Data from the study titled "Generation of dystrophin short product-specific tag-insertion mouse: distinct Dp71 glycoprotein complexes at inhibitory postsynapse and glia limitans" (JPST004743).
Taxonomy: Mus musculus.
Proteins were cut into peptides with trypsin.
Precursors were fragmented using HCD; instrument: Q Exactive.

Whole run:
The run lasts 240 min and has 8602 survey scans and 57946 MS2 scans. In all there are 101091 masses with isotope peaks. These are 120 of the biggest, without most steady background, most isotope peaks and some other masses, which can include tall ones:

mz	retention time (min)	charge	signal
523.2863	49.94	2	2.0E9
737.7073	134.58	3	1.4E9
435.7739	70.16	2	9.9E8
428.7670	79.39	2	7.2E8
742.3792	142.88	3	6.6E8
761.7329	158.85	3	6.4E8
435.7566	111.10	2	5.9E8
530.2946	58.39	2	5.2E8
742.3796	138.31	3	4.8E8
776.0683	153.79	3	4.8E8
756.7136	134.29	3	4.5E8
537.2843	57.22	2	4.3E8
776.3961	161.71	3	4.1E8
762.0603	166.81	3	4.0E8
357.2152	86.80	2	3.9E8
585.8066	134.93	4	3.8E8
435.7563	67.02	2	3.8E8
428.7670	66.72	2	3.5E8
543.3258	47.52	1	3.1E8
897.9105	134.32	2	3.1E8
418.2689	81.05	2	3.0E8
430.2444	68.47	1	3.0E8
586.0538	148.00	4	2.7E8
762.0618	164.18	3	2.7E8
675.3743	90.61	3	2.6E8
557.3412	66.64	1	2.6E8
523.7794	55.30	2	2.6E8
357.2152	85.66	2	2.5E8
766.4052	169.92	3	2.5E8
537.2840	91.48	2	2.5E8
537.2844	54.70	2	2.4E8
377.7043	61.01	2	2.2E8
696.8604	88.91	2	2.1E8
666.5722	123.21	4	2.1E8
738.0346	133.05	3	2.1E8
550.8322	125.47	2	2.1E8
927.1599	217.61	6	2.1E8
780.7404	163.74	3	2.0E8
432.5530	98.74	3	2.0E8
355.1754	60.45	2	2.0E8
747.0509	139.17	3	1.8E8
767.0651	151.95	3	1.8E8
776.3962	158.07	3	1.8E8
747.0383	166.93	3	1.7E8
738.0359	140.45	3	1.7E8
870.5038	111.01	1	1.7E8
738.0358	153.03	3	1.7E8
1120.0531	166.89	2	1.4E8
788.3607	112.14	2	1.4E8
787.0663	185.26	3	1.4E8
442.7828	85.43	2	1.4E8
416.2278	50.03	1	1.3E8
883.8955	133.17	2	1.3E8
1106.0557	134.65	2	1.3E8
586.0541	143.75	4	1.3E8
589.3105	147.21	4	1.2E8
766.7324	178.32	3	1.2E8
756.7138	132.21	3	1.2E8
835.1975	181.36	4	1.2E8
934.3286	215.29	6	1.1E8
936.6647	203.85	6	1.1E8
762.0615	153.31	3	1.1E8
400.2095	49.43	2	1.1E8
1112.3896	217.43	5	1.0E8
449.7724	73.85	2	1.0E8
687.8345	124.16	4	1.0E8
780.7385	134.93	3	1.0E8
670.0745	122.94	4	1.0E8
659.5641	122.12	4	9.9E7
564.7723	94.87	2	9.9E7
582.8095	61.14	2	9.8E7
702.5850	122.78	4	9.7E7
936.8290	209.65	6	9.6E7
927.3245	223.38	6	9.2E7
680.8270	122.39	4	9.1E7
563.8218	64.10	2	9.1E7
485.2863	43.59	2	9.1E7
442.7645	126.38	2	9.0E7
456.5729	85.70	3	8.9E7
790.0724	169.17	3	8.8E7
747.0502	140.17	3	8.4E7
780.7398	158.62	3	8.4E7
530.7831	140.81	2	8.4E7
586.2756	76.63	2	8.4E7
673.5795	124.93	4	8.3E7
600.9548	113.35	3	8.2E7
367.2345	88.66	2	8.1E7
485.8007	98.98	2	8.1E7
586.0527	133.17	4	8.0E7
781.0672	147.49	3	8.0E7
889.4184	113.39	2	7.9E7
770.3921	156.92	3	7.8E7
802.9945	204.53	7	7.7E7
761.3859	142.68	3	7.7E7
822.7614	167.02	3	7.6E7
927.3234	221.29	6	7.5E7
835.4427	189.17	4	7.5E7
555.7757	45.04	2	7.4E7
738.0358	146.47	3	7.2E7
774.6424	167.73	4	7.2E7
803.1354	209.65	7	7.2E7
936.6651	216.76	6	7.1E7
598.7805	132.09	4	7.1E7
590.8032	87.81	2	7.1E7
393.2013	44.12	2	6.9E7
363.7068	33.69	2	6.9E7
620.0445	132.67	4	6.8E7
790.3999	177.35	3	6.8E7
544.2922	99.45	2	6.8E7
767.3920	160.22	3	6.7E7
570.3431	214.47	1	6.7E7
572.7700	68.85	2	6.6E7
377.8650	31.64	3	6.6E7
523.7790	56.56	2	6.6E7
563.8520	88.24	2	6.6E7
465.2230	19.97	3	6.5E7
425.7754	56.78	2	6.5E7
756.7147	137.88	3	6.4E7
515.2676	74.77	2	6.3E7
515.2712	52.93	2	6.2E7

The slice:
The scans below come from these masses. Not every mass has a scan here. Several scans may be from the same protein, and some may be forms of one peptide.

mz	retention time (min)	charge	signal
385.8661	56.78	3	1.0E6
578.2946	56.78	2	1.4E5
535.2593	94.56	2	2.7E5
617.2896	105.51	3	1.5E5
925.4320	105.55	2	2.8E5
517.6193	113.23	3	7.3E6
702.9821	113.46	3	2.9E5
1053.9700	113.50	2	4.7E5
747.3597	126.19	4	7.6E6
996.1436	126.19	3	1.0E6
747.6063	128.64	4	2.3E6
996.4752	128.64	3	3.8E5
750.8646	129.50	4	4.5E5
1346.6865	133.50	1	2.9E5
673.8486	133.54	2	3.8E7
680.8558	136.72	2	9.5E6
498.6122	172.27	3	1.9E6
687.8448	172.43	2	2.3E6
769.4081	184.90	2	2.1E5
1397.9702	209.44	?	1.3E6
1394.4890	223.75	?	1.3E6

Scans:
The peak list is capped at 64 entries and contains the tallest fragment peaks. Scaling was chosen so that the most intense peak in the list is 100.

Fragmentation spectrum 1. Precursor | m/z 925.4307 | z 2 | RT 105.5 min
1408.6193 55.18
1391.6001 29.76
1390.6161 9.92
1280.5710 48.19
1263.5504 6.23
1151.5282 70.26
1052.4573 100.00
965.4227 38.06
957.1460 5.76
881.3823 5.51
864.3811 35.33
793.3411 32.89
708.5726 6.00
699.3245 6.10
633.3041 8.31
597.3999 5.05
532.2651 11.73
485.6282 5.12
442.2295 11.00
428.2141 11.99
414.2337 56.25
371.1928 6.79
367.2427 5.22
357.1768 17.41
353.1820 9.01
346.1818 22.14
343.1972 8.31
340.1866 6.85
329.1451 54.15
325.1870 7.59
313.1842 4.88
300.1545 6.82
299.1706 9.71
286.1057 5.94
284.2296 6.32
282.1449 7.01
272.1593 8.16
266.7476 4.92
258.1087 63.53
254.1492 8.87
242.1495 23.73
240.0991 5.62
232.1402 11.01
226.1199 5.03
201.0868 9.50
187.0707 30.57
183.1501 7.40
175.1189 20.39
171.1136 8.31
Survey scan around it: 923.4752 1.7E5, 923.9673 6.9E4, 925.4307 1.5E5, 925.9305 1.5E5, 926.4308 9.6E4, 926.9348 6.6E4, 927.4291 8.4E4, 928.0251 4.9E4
Best candidate: AAEGIQEVSTAC(+57.02)TWNGR (very strong, 99%)
Ions assigned: 1052.46 y(9); 1151.53 y(10); 258.11 QE internal; 414.23 a(5); 1408.62 y(12); 329.15 b(4); 1280.57 y(11); 965.42 y(8); 864.38 y(7); 793.34 y(6); 187.07 EG internal; 1391.60 y(12)-NH3; 242.15 IQ internal; 346.18 y(3); 175.12 y(1); 357.18 QEV internal; 428.21 EGIQ internal; 532.27 y(4); 232.14 y(2); 442.23 b(5); 1390.62 y(12)-H2O; 299.17 GIQ internal; 201.09 AE internal; 353.18 IQE-H2O internal; 171.11 GI internal; 633.30 y(5); 282.14 EGI-H2O internal; 300.15 EGI internal; 371.19 IQE internal; 1263.55 y(11)-NH3; 699.32 b(7); 240.10 QE-H2O internal

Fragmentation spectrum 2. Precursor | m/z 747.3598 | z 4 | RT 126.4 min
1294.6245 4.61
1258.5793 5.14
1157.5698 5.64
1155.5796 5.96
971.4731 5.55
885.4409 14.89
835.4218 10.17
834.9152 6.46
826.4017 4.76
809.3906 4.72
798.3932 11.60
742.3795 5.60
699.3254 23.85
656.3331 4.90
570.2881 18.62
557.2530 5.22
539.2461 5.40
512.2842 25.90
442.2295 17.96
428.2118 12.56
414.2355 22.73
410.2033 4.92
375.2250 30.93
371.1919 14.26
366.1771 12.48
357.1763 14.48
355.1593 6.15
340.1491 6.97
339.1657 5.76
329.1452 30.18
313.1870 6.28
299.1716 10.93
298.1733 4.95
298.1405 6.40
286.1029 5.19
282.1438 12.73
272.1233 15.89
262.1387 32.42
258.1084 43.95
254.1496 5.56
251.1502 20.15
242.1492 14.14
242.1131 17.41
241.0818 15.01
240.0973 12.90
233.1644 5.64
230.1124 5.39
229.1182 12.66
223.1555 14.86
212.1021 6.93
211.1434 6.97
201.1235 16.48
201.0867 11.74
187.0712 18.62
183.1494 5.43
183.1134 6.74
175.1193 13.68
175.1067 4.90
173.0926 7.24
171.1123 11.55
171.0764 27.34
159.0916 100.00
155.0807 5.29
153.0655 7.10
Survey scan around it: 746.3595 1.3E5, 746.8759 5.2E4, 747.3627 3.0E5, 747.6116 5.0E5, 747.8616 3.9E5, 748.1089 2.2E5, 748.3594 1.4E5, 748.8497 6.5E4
Against scan 1, this peptide measures about 1136.56 Da heavier. The peaks in common include that scan's b(4), b(5) and b(7).
Best candidate: AAEGIQEVSTAC(+57.02)TWNGRPC(+57.02)SLSVHIDK (very strong, 99%)
Ions assigned: 159.09 imm. W; 258.11 AEG internal; 262.14 y(2); 375.23 y(3); 329.15 b(4); 512.28 y(4); 699.33 b(7); 414.24 a(5); 570.29 b(6); 442.23 b(5); 272.12 b(3); 885.44 b(9); 357.18 QEV internal; 371.19 IQE internal; 240.10 AEG-H2O internal; 428.21 EGIQ internal; 366.18 HID internal; 798.39 b(8); 299.17 GIQ internal; 835.42 y(14)²⁺ M+1; 834.92 y(14)²⁺; 1155.58 y(10); 339.17 QEV-H2O internal; 656.33 y(11)²⁺; 826.40 y(14)-NH3²⁺

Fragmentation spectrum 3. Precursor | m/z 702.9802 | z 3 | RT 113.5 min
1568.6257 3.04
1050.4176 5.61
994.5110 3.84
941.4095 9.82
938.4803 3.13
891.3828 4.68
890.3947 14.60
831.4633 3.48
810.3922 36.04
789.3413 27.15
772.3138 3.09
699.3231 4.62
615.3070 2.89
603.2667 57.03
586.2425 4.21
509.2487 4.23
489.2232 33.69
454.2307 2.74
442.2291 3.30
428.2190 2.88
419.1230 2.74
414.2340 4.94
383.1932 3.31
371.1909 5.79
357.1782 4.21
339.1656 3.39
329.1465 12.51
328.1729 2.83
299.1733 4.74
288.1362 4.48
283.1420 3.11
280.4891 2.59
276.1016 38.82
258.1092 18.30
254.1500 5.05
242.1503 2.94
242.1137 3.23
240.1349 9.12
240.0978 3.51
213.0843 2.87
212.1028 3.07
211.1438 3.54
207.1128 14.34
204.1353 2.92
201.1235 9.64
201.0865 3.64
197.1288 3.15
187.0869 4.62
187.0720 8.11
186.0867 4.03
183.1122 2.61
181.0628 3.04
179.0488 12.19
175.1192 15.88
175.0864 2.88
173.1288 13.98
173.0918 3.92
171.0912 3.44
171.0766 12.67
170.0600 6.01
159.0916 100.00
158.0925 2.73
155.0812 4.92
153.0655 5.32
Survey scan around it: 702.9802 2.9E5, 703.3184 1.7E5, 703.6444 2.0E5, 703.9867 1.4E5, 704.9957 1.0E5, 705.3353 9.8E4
Compared with scan 1, this peptide measures about 257.07 Da heavier. The peaks in common include scan 1's b(4), b(5) and b(7). Moved by the same mass: scan 1's y(2) to 489.22 (y(4) here), y(3) to 603.27 (y(5) here), y(4) to 789.34 (y(6) here), y(5) to 890.39 (y(7) here), y(6) to 1050.42 (y(8) here).
Best candidate: AAEGIQEVSTAC(+57.02)TWNGRPC(+57.02) (very strong, 99%)
Ions assigned: 159.09 imm. W; 603.27 y(5); 276.10 y(2); 489.22 y(4); 789.34 y(6); 258.11 QE internal; 890.39 y(7); 329.15 b(4); 179.05 y(1); 187.07 EG internal; 371.19 IQE internal; 1050.42 y(8); 414.23 a(5); 155.08 TA-H2O internal; 299.17 GIQ internal; 699.32 b(7); 288.14 TW internal; 586.24 y(5)-NH3; 357.18 QEV internal; 173.09 TA internal; 201.09 AE internal; 240.10 QE-H2O internal; 339.17 QEV-H2O internal; 442.23 b(5); 772.31 y(6)-NH3; 242.15 IQ internal; 328.17 NGR internal

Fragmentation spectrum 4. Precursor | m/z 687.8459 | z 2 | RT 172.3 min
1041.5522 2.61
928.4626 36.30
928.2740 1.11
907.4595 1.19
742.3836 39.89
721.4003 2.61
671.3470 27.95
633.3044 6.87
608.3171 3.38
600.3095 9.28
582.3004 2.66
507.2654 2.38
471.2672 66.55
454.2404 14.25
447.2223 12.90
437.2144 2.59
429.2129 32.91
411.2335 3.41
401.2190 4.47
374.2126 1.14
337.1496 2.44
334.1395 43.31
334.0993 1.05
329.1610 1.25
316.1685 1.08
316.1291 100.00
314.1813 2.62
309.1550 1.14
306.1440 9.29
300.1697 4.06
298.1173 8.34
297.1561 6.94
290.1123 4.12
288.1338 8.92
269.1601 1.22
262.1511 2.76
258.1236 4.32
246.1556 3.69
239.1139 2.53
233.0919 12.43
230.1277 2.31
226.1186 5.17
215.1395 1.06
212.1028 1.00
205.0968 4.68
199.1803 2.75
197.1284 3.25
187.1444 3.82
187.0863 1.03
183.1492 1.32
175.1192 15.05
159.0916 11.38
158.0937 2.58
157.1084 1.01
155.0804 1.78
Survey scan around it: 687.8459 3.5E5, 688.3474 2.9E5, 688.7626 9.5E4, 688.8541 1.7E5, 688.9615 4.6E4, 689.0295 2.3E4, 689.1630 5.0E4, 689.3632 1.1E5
Best candidate: (+27.99)-GFTLWAAEPGAAR (strong, 85%)
Ions assigned: 316.13 b(3)-H2O; 471.27 y(5); 334.14 b(3); 742.38 y(8); 928.46 y(9); 429.21 b(4)-H2O; 671.35 y(7); 175.12 y(1); 454.24 y(5)-NH3; 447.22 b(4); 233.09 b(2); 159.09 imm. W; 306.14 a(3); 600.31 y(6); 297.16 PGAA internal; 633.30 b(5); 226.12 PGA internal; 205.10 a(2); 401.22 TLW internal; 258.12 WA internal; 300.17 y(3)-NH3; 187.14 TL-CO internal; 246.16 y(2); 197.13 TL-H2O internal; 582.30 y(6)-H2O; 1041.55 y(10); 158.09 y(1)-NH3; 230.13 WA-CO internal; 155.08 PG internal; 329.16 WAA internal; 374.21 y(4); 215.14 TL internal; 157.11 y(1)-H2O

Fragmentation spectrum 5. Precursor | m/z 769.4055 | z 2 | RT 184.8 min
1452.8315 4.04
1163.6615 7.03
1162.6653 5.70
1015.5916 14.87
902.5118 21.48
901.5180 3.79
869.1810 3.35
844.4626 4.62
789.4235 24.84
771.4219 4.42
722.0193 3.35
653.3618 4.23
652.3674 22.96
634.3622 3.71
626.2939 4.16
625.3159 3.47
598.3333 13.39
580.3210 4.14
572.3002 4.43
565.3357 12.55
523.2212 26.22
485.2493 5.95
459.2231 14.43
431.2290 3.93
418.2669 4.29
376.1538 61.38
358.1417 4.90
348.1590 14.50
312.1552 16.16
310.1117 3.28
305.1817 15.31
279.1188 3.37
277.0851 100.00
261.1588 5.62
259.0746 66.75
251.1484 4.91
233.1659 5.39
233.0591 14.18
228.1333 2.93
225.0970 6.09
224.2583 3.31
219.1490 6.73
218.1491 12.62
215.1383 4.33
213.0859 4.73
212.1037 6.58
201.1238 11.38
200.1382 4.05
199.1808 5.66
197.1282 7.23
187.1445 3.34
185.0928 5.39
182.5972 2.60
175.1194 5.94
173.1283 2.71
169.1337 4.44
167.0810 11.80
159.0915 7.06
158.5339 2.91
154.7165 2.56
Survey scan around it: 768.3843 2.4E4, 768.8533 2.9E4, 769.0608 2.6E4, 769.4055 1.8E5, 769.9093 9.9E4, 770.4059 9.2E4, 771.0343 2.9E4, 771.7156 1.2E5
Best candidate: (+27.99)-TM(+15.99)VFIIHSFLSAK (strong, 90%)
Ions assigned: 277.09 b(2); 259.07 b(2)-H2O; 376.15 b(3); 523.22 b(4); 789.42 y(7); 652.37 y(6); 902.51 y(8); 312.16 b(3)-CH4SO; 305.18 y(3); 1015.59 y(9); 348.16 a(3); 459.22 b(4)-CH4SO; 218.15 y(2); 565.34 y(5); 201.12 y(2)-NH3; 1163.66 y(10) M+1; 225.10 HS internal; 485.25 IHSF internal; 1162.67 y(10); 261.16 FI internal; 233.17 FI-CO internal; 251.15 IH internal; 358.14 b(3)-H2O; 213.09 b(2)-CH4SO; 771.42 y(7)-H2O; 418.27 y(4); 200.14 y(2)-H2O; 634.36 y(6)-H2O

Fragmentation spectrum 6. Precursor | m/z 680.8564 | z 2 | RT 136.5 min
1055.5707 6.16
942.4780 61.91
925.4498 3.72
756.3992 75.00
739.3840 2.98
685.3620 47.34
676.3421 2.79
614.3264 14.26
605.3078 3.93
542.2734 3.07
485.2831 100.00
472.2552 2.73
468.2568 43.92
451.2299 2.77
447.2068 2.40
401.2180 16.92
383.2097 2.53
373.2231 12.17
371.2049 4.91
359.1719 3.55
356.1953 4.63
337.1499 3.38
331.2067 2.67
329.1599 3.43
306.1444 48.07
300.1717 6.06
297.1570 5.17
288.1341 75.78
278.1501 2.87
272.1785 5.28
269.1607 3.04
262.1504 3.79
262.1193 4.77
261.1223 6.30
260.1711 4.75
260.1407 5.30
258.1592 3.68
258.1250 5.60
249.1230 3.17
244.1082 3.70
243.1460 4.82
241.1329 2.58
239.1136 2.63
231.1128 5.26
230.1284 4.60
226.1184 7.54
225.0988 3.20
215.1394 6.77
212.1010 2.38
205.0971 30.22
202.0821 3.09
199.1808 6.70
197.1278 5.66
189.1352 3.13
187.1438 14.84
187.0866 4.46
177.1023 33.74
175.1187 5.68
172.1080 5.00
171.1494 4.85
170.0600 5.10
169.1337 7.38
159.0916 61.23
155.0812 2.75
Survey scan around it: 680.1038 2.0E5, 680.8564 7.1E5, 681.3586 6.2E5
Best candidate: GFTLWAAEPGAAR(+14.02) (strong, 90%)
Ions assigned: 485.28 y(5); 288.13 b(3)-H2O; 756.40 y(8); 942.48 y(9); 159.09 imm. W; 306.14 b(3); 685.36 y(7); 468.26 y(5)-NH3; 177.10 a(2); 205.10 b(2); 401.22 b(4)-H2O; 187.14 TL-CO internal; 614.33 y(6); 226.12 PGA internal; 215.14 TL internal; 1055.57 y(10); 300.17 LW internal; 197.13 TL-H2O internal; 258.13 WA internal; 231.11 FT-H2O internal; 297.16 PGAA internal; 172.11 y(1)-NH3; 371.20 y(4)-NH3; 243.15 y(2)-NH3; 260.17 y(2); 230.13 WA-CO internal; 187.09 b(2)-H2O; 605.31 b(5); 925.45 y(9)-NH3; 329.16 WAA internal; 249.12 FT internal; 189.14 y(1); 278.15 a(3); 676.34 b(6); 155.08 PG internal; 472.26 TLWA internal; 331.21 y(3)

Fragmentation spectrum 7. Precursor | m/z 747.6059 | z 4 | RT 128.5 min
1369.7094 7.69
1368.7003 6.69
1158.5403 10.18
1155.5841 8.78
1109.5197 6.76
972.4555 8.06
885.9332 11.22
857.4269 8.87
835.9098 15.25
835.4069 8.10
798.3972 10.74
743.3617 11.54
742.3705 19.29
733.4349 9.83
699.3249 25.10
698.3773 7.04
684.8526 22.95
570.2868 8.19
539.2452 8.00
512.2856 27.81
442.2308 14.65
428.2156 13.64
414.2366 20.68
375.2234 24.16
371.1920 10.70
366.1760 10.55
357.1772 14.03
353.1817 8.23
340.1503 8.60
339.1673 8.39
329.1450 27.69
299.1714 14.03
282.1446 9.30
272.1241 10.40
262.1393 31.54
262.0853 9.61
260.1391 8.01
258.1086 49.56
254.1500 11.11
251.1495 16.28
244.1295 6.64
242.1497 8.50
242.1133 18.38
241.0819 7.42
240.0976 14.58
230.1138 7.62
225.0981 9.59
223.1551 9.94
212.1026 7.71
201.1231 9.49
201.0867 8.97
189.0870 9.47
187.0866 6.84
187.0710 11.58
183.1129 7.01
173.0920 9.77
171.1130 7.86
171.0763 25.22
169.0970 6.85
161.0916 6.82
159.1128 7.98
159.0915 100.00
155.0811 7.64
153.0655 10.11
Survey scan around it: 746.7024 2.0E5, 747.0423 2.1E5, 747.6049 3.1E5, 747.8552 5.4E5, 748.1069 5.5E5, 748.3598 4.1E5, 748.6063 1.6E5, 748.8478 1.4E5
Against scan 2, the neutral mass is about 0.98 Da heavier. Shared peaks include scan 2's b(5), b(6), b(7), b(8), y(2), y(3), y(4) and y(10). Shifted by that mass, divided by the ion's charge: scan 2's y(14)²⁺ to 835.41.
Best candidate: AAEGIQEVSTAC(+57.02)TWN(+0.98)GRPC(+57.02)SLSVHIDK (very strong, 99%)
Ions assigned: 159.09 imm. W; 258.11 QE internal; 262.14 y(2); 512.29 y(4); 329.15 b(4); 171.08 ST-H2O internal; 699.32 b(7); 375.22 y(3); 684.85 y(12)²⁺; 414.24 a(5); 742.37 y(13)²⁺; 251.15 HI internal; 835.91 y(14)²⁺ M+1; 442.23 b(5); 240.10 QE-H2O internal; 299.17 GIQ internal; 357.18 QEV internal; 428.22 EGIQ internal; 187.07 EG internal; 885.93 y(15)²⁺; 798.40 b(8); 371.19 IQE internal; 366.18 HID internal; 272.12 b(3); 223.16 HI-CO internal; 173.09 TA internal; 262.09 C(+57.02)T internal; 201.12 SL internal; 189.09 ST internal; 201.09 AE internal; 1155.58 y(10); 242.15 IQ internal; 339.17 QEV-H2O internal; 353.18 IQE-H2O internal; 570.29 b(6); 835.41 y(14)²⁺; 171.11 GI internal; 1369.71 y(12) M+1; 155.08 TA-H2O internal; 230.11 QE-CO internal; 698.38 y(6); 183.11 SL-H2O internal; 161.09 ST-CO internal; 1368.70 y(12); 244.13 a(3)

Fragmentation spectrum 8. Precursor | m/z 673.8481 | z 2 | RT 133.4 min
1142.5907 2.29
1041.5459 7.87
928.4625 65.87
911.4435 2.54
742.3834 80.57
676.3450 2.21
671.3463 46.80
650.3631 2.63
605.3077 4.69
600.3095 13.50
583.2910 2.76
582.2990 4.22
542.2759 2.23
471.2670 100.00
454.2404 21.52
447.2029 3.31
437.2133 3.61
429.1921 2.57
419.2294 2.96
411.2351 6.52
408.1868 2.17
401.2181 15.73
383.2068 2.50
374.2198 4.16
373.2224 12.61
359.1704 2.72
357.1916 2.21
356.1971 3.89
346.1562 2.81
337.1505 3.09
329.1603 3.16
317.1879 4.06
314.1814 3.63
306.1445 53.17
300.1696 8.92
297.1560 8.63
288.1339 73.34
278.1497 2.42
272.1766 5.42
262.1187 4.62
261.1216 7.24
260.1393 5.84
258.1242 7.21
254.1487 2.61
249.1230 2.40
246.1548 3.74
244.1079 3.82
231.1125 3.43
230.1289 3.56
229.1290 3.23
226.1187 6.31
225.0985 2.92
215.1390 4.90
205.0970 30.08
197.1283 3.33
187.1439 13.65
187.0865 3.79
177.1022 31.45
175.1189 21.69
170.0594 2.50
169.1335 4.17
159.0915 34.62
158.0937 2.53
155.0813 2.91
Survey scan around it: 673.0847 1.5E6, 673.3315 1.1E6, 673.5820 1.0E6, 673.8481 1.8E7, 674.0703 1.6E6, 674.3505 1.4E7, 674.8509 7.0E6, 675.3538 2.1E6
Relative to scan 6, this peptide measures about 14.02 Da lighter. Shared peaks include that scan's b(2), b(3), b(5) and b(6). Moved by the same mass: that scan's y(1) to 175.12, y(2) to 246.15, y(5) to 471.27, y(6) to 600.31, y(7) to 671.35.
Best candidate: GFTLWAAEPGAAR (very strong, 99%)
Ions assigned: 471.27 y(5); 742.38 y(8); 288.13 b(3)-H2O; 928.46 y(9); 306.14 b(3); 671.35 y(7); 159.09 imm. W; 177.10 a(2); 205.10 b(2); 175.12 y(1); 454.24 y(5)-NH3; 401.22 b(4)-H2O; 187.14 TL-CO internal; 600.31 y(6); 300.17 y(3)-NH3; 297.16 PGAA internal; 1041.55 y(10); 258.12 WA internal; 226.12 PGA internal; 215.14 TL internal; 605.31 b(5); 582.30 y(6)-H2O; 187.09 b(2)-H2O; 246.15 y(2); 230.13 WA-CO internal; 231.11 FT-H2O internal; 197.13 TL-H2O internal; 229.13 y(2)-NH3; 329.16 WAA internal; 419.23 b(4); 155.08 PG internal; 911.44 y(9)-NH3; 158.09 y(1)-NH3; 278.15 a(3); 249.12 FT internal; 1142.59 y(11); 676.35 b(6); 357.19 y(4)-NH3

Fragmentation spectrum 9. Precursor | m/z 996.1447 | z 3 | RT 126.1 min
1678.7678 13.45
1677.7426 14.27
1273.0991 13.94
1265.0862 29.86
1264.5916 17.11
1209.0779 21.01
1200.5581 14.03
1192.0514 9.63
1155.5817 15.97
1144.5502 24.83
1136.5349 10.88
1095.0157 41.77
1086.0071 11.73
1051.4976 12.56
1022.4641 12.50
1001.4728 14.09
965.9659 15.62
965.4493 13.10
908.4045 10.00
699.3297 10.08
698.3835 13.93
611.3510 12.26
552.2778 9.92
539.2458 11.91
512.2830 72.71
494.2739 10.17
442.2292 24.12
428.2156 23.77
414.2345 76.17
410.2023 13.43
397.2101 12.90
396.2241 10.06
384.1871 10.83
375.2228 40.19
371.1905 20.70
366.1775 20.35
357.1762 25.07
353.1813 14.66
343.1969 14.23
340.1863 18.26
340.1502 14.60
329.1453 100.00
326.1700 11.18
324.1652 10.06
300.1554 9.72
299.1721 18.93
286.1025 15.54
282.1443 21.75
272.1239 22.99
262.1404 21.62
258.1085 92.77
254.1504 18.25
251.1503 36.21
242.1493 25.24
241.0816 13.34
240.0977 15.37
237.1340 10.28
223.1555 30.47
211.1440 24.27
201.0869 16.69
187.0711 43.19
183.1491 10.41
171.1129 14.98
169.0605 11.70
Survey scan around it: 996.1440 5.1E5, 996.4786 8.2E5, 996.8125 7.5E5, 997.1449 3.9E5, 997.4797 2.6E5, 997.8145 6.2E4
The same neutral mass as scan 2, at another charge and at about the same time. Recurring here: scan 2's b(3), b(4), b(5), b(7), y(2), y(3), y(4) and y(10).
Best candidate: AAEGIQEVSTAC(+57.02)TWNGRPC(+57.02)SLSVHIDK (very strong, 99%)
Ions assigned: 329.15 b(4); 258.11 AEG internal; 414.23 a(5); 512.28 y(4); 1095.02 y(19)²⁺; 375.22 y(3); 1265.09 y(22)-NH3²⁺ M+1; 357.18 QEV internal; 1144.55 y(20)²⁺; 442.23 b(5); 428.22 EGIQ internal; 272.12 b(3); 282.14 EGI-H2O internal; 262.14 y(2); 1209.08 y(21)²⁺; 371.19 IQE internal; 366.18 HID internal; 299.17 GIQ internal; 1264.59 y(22)-NH3²⁺; 1155.58 y(10); 240.10 AEG-H2O internal; 353.18 IQE-H2O internal; 1200.56 y(21)-NH3²⁺; 1273.10 y(22)²⁺; 698.38 y(6); 965.45 y(16)²⁺; 1051.50 y(18)²⁺; 611.35 y(5); 1086.01 y(19)-H2O²⁺; 494.27 y(4)-H2O; 699.33 b(7); 324.17 SVH internal; 552.28 b(6)-H2O; 300.16 EGI internal

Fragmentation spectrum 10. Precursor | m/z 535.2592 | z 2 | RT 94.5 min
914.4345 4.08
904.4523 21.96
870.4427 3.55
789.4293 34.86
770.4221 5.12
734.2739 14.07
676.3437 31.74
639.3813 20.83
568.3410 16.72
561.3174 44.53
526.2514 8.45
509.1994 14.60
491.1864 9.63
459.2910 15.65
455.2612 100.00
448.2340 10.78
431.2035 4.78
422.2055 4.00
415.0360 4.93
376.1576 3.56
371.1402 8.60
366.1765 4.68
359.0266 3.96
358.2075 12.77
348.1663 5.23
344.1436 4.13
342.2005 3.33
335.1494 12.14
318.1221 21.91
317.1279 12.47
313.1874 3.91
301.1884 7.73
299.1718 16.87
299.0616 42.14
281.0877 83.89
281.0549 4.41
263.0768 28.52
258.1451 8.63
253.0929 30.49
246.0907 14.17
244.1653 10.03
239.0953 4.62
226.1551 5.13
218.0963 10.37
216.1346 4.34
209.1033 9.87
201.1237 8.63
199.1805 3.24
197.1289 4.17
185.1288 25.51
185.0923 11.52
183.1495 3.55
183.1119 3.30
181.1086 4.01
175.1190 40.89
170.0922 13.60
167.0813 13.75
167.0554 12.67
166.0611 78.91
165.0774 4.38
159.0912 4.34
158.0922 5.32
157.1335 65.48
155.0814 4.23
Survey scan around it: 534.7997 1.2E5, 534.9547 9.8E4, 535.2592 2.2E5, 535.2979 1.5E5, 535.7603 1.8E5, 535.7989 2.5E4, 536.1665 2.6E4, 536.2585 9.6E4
Best candidate: (+27.99)-HDLDLIC(+57.02)R (strong, 90%)
Ions assigned: 281.09 b(2); 166.06 b(1); 561.32 y(4); 175.12 y(1); 789.43 y(6); 676.34 y(5); 253.09 a(2); 263.08 b(2)-H2O; 904.45 y(7); 318.12 y(2)-NH3; 509.20 b(4); 335.15 y(2); 448.23 y(3); 491.19 b(4)-H2O; 526.25 precursor-H2O²⁺; 158.09 y(1)-NH3; 431.20 y(3)-NH3; 366.18 a(3); 344.14 DLD internal; 376.16 b(3)-H2O; 342.20 LDL internal

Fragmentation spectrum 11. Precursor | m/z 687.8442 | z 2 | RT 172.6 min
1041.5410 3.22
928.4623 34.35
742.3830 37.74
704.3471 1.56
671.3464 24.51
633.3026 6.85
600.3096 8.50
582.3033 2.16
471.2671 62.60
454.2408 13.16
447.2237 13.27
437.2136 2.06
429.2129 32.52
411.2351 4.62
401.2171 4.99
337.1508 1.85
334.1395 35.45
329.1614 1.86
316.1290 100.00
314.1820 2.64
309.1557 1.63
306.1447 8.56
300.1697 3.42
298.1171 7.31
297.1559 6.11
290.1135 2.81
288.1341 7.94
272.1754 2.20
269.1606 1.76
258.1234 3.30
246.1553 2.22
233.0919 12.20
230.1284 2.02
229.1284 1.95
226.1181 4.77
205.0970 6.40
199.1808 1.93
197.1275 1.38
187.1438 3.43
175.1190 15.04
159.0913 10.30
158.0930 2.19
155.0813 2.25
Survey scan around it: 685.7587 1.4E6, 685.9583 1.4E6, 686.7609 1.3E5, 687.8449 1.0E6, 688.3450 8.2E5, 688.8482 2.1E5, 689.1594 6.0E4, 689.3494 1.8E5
The same precursor as scan 4 and at about the same time. Recurring here: scan 4's y(1), y(2), y(5), y(6), y(7), y(8), y(9) and y(10).
Best candidate: (+27.99)-GFTLWAAEPGAAR (strong, 90%)
Ions assigned: 316.13 b(3)-H2O; 471.27 y(5); 742.38 y(8); 334.14 b(3); 928.46 y(9); 429.21 b(4)-H2O; 671.35 y(7); 175.12 y(1); 447.22 b(4); 454.24 y(5)-NH3; 233.09 b(2); 159.09 imm. W; 306.14 a(3); 600.31 y(6); 633.30 b(5); 205.10 a(2); 297.16 PGAA internal; 401.22 TLW internal; 226.12 PGA internal; 300.17 y(3)-NH3; 258.12 WA internal; 1041.54 y(10); 155.08 PG internal; 246.16 y(2); 158.09 y(1)-NH3; 582.30 y(6)-H2O; 230.13 WA-CO internal; 229.13 y(2)-NH3; 329.16 WAA internal

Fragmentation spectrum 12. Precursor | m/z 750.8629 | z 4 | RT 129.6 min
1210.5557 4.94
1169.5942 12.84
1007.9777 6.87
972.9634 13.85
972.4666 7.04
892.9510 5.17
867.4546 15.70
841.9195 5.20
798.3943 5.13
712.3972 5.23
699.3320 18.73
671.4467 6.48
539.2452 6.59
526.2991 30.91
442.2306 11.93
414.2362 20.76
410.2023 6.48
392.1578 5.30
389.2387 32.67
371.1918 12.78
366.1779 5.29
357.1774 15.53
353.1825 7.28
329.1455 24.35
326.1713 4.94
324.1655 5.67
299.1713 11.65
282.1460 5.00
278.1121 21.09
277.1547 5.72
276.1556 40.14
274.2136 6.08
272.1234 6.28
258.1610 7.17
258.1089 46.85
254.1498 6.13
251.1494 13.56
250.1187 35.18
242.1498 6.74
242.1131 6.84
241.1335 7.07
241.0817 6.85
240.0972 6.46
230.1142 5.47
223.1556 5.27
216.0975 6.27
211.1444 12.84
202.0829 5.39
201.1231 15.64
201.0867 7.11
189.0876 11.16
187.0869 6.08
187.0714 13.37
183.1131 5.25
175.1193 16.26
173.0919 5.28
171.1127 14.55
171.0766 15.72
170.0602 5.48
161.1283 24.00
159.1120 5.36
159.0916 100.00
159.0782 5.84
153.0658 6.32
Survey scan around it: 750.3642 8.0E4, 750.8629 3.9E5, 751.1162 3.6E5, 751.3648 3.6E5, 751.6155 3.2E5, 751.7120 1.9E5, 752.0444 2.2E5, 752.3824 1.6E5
Best candidate: none found

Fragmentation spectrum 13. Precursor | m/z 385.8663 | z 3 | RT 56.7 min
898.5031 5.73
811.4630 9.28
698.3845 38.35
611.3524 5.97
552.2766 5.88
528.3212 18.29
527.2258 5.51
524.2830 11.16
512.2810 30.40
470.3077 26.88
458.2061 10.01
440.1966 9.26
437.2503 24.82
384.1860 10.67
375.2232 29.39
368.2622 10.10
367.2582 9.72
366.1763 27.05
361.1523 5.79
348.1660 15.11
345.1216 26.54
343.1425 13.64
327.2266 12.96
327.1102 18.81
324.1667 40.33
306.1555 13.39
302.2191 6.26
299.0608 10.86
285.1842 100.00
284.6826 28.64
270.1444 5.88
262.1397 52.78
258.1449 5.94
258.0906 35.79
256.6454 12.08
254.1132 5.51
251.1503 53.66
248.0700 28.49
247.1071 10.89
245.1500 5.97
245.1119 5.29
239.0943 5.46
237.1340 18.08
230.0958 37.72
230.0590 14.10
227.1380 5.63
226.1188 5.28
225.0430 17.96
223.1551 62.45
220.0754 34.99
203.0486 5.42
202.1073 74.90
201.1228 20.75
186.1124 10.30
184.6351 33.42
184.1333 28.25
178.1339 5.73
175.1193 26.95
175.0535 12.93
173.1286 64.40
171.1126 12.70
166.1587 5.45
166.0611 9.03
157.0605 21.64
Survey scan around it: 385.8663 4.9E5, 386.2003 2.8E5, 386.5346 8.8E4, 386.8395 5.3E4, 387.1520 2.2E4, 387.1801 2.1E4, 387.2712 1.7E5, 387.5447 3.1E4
Relative to scan 2, the neutral mass is about 1830.83 Da lighter. Shared peaks include that scan's y(2), y(3) and y(4).
Best candidate: PC(+57.02)SLSVHIDK (very strong, 99%)
Ions assigned: 262.14 y(2); 324.17 SVH internal; 698.38 y(6); 230.10 a(2); 258.09 b(2); 512.28 y(4); 375.22 y(3); 366.18 HID internal; 345.12 b(3); 437.25 LSVH internal; 327.11 b(3)-H2O; 343.14 C(+57.02)SL-H2O internal; 306.16 SVH-H2O internal; 256.65 y(4)²⁺; 458.21 b(4); 811.46 y(7); 440.20 b(4)-H2O; 611.35 y(5); 361.15 C(+57.02)SL internal; 898.50 y(8); 527.23 b(5)-H2O; 245.11 y(2)-NH3

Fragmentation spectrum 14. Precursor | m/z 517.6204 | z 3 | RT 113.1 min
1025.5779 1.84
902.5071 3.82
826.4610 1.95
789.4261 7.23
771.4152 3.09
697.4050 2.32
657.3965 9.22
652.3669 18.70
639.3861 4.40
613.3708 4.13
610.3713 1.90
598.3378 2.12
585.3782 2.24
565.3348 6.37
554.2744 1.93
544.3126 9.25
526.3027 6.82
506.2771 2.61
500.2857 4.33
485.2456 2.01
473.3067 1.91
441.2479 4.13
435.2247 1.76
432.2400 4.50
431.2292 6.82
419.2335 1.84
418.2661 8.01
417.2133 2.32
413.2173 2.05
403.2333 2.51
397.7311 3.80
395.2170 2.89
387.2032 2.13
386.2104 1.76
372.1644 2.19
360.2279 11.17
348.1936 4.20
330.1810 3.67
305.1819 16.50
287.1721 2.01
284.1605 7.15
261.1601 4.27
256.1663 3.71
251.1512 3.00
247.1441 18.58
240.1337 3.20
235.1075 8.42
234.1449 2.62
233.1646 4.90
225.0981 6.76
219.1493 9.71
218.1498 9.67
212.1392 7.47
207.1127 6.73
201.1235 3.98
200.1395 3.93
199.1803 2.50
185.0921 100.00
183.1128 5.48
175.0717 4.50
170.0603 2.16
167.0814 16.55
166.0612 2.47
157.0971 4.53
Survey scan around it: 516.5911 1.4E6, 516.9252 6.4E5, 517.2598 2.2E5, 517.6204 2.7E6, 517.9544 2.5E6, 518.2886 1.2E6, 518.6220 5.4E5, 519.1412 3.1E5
Best candidate: (+57.02)-TMVFIIHSFLSAK (weak, 45%); alternatively TM(+57.02)VFIIHSFLSAK (very weak, 25%)
The doubt is over which residue is modified.
Ions assigned, assuming the first: 652.37 y(6); 305.18 y(3); 218.15 y(2); 418.27 y(4); 789.43 y(7); 565.33 y(5); 201.12 y(2)-NH3; 200.14 y(2)-H2O; 902.51 y(8); 771.42 y(7)-H2O; 395.22 y(7)²⁺; 287.17 y(3)-H2O; 386.21 y(7)-H2O²⁺

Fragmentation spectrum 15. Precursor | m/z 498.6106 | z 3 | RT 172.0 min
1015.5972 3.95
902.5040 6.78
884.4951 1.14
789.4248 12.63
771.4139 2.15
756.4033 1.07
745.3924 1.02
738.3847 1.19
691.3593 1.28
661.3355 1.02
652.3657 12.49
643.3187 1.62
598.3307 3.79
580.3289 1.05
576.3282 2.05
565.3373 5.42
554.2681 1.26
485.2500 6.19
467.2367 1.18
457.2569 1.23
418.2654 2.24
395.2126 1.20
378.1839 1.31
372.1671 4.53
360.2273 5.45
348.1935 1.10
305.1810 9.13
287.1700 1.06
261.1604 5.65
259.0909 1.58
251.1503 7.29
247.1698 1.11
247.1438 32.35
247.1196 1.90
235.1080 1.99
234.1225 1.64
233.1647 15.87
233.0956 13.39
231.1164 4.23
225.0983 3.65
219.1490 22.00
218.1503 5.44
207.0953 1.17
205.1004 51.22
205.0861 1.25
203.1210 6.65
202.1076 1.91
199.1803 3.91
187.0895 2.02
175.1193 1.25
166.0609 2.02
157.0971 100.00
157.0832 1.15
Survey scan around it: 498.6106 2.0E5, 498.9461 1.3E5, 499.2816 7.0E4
Against scan 5, this peptide measures about 43.99 Da lighter. Shared peaks include that scan's y(2), y(3), y(4), y(5), y(6), y(7), y(8) and y(9). Shifted by that mass: scan 5's b(2) to 233.10.
Best candidate: TMVFIIHSFLSAK (very strong, 99%)
Ions assigned: 205.10 a(2); 233.10 b(2); 789.42 y(7); 652.37 y(6); 305.18 y(3); 902.50 y(8); 485.25 IHSF internal; 360.23 VFI internal; 218.15 y(2); 565.34 y(5); 372.17 HSF internal; 1015.60 y(9); 418.27 y(4); 771.41 y(7)-H2O; 378.18 MVF internal; 395.21 y(7)²⁺; 884.50 y(8)-H2O; 348.19 SFL internal; 287.17 y(3)-H2O

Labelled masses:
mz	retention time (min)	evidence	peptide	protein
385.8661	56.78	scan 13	PC(+57.02)SLSVHIDK	Snta1
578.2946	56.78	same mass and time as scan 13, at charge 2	PC(+57.02)SLSVHIDK	Snta1
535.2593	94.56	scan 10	(+27.99)-HDLDLIC(+57.02)R	Ppp1cb (or a close relative)
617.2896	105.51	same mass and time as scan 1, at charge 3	AAEGIQEVSTAC(+57.02)TWNGR	Snta1
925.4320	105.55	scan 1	AAEGIQEVSTAC(+57.02)TWNGR	Snta1
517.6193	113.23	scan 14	(+57.02)-TMVFIIHSFLSAK (only a guess)	Snta1, if the peptide is right
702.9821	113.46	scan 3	AAEGIQEVSTAC(+57.02)TWNGRPC(+57.02)	Snta1
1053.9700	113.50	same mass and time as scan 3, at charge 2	AAEGIQEVSTAC(+57.02)TWNGRPC(+57.02)	Snta1
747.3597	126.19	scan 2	AAEGIQEVSTAC(+57.02)TWNGRPC(+57.02)SLSVHIDK	Snta1
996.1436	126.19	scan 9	AAEGIQEVSTAC(+57.02)TWNGRPC(+57.02)SLSVHIDK	Snta1
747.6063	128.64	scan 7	AAEGIQEVSTAC(+57.02)TWN(+0.98)GRPC(+57.02)SLSVHIDK	Snta1
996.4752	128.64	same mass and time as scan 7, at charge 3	AAEGIQEVSTAC(+57.02)TWN(+0.98)GRPC(+57.02)SLSVHIDK	Snta1
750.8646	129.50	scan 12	unknown	-
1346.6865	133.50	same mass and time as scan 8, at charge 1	GFTLWAAEPGAAR	Snta1
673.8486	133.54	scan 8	GFTLWAAEPGAAR	Snta1
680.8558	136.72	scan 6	GFTLWAAEPGAAR(+14.02)	Snta1
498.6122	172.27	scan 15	TMVFIIHSFLSAK	Snta1
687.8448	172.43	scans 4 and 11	(+27.99)-GFTLWAAEPGAAR	Snta1
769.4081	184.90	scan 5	(+27.99)-TM(+15.99)VFIIHSFLSAK	Snta1
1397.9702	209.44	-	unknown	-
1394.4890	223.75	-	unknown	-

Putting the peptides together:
- Scans 1, 2, 3, 4, 5, 6, 7, 8, 9, 11, 13 and 15: 6 peptides of Alpha-1-syntrophin (Snta1, Q61234). These scans cover residues 401-440 and 483-495 of its 503 residues. Scan 14 may belong here too.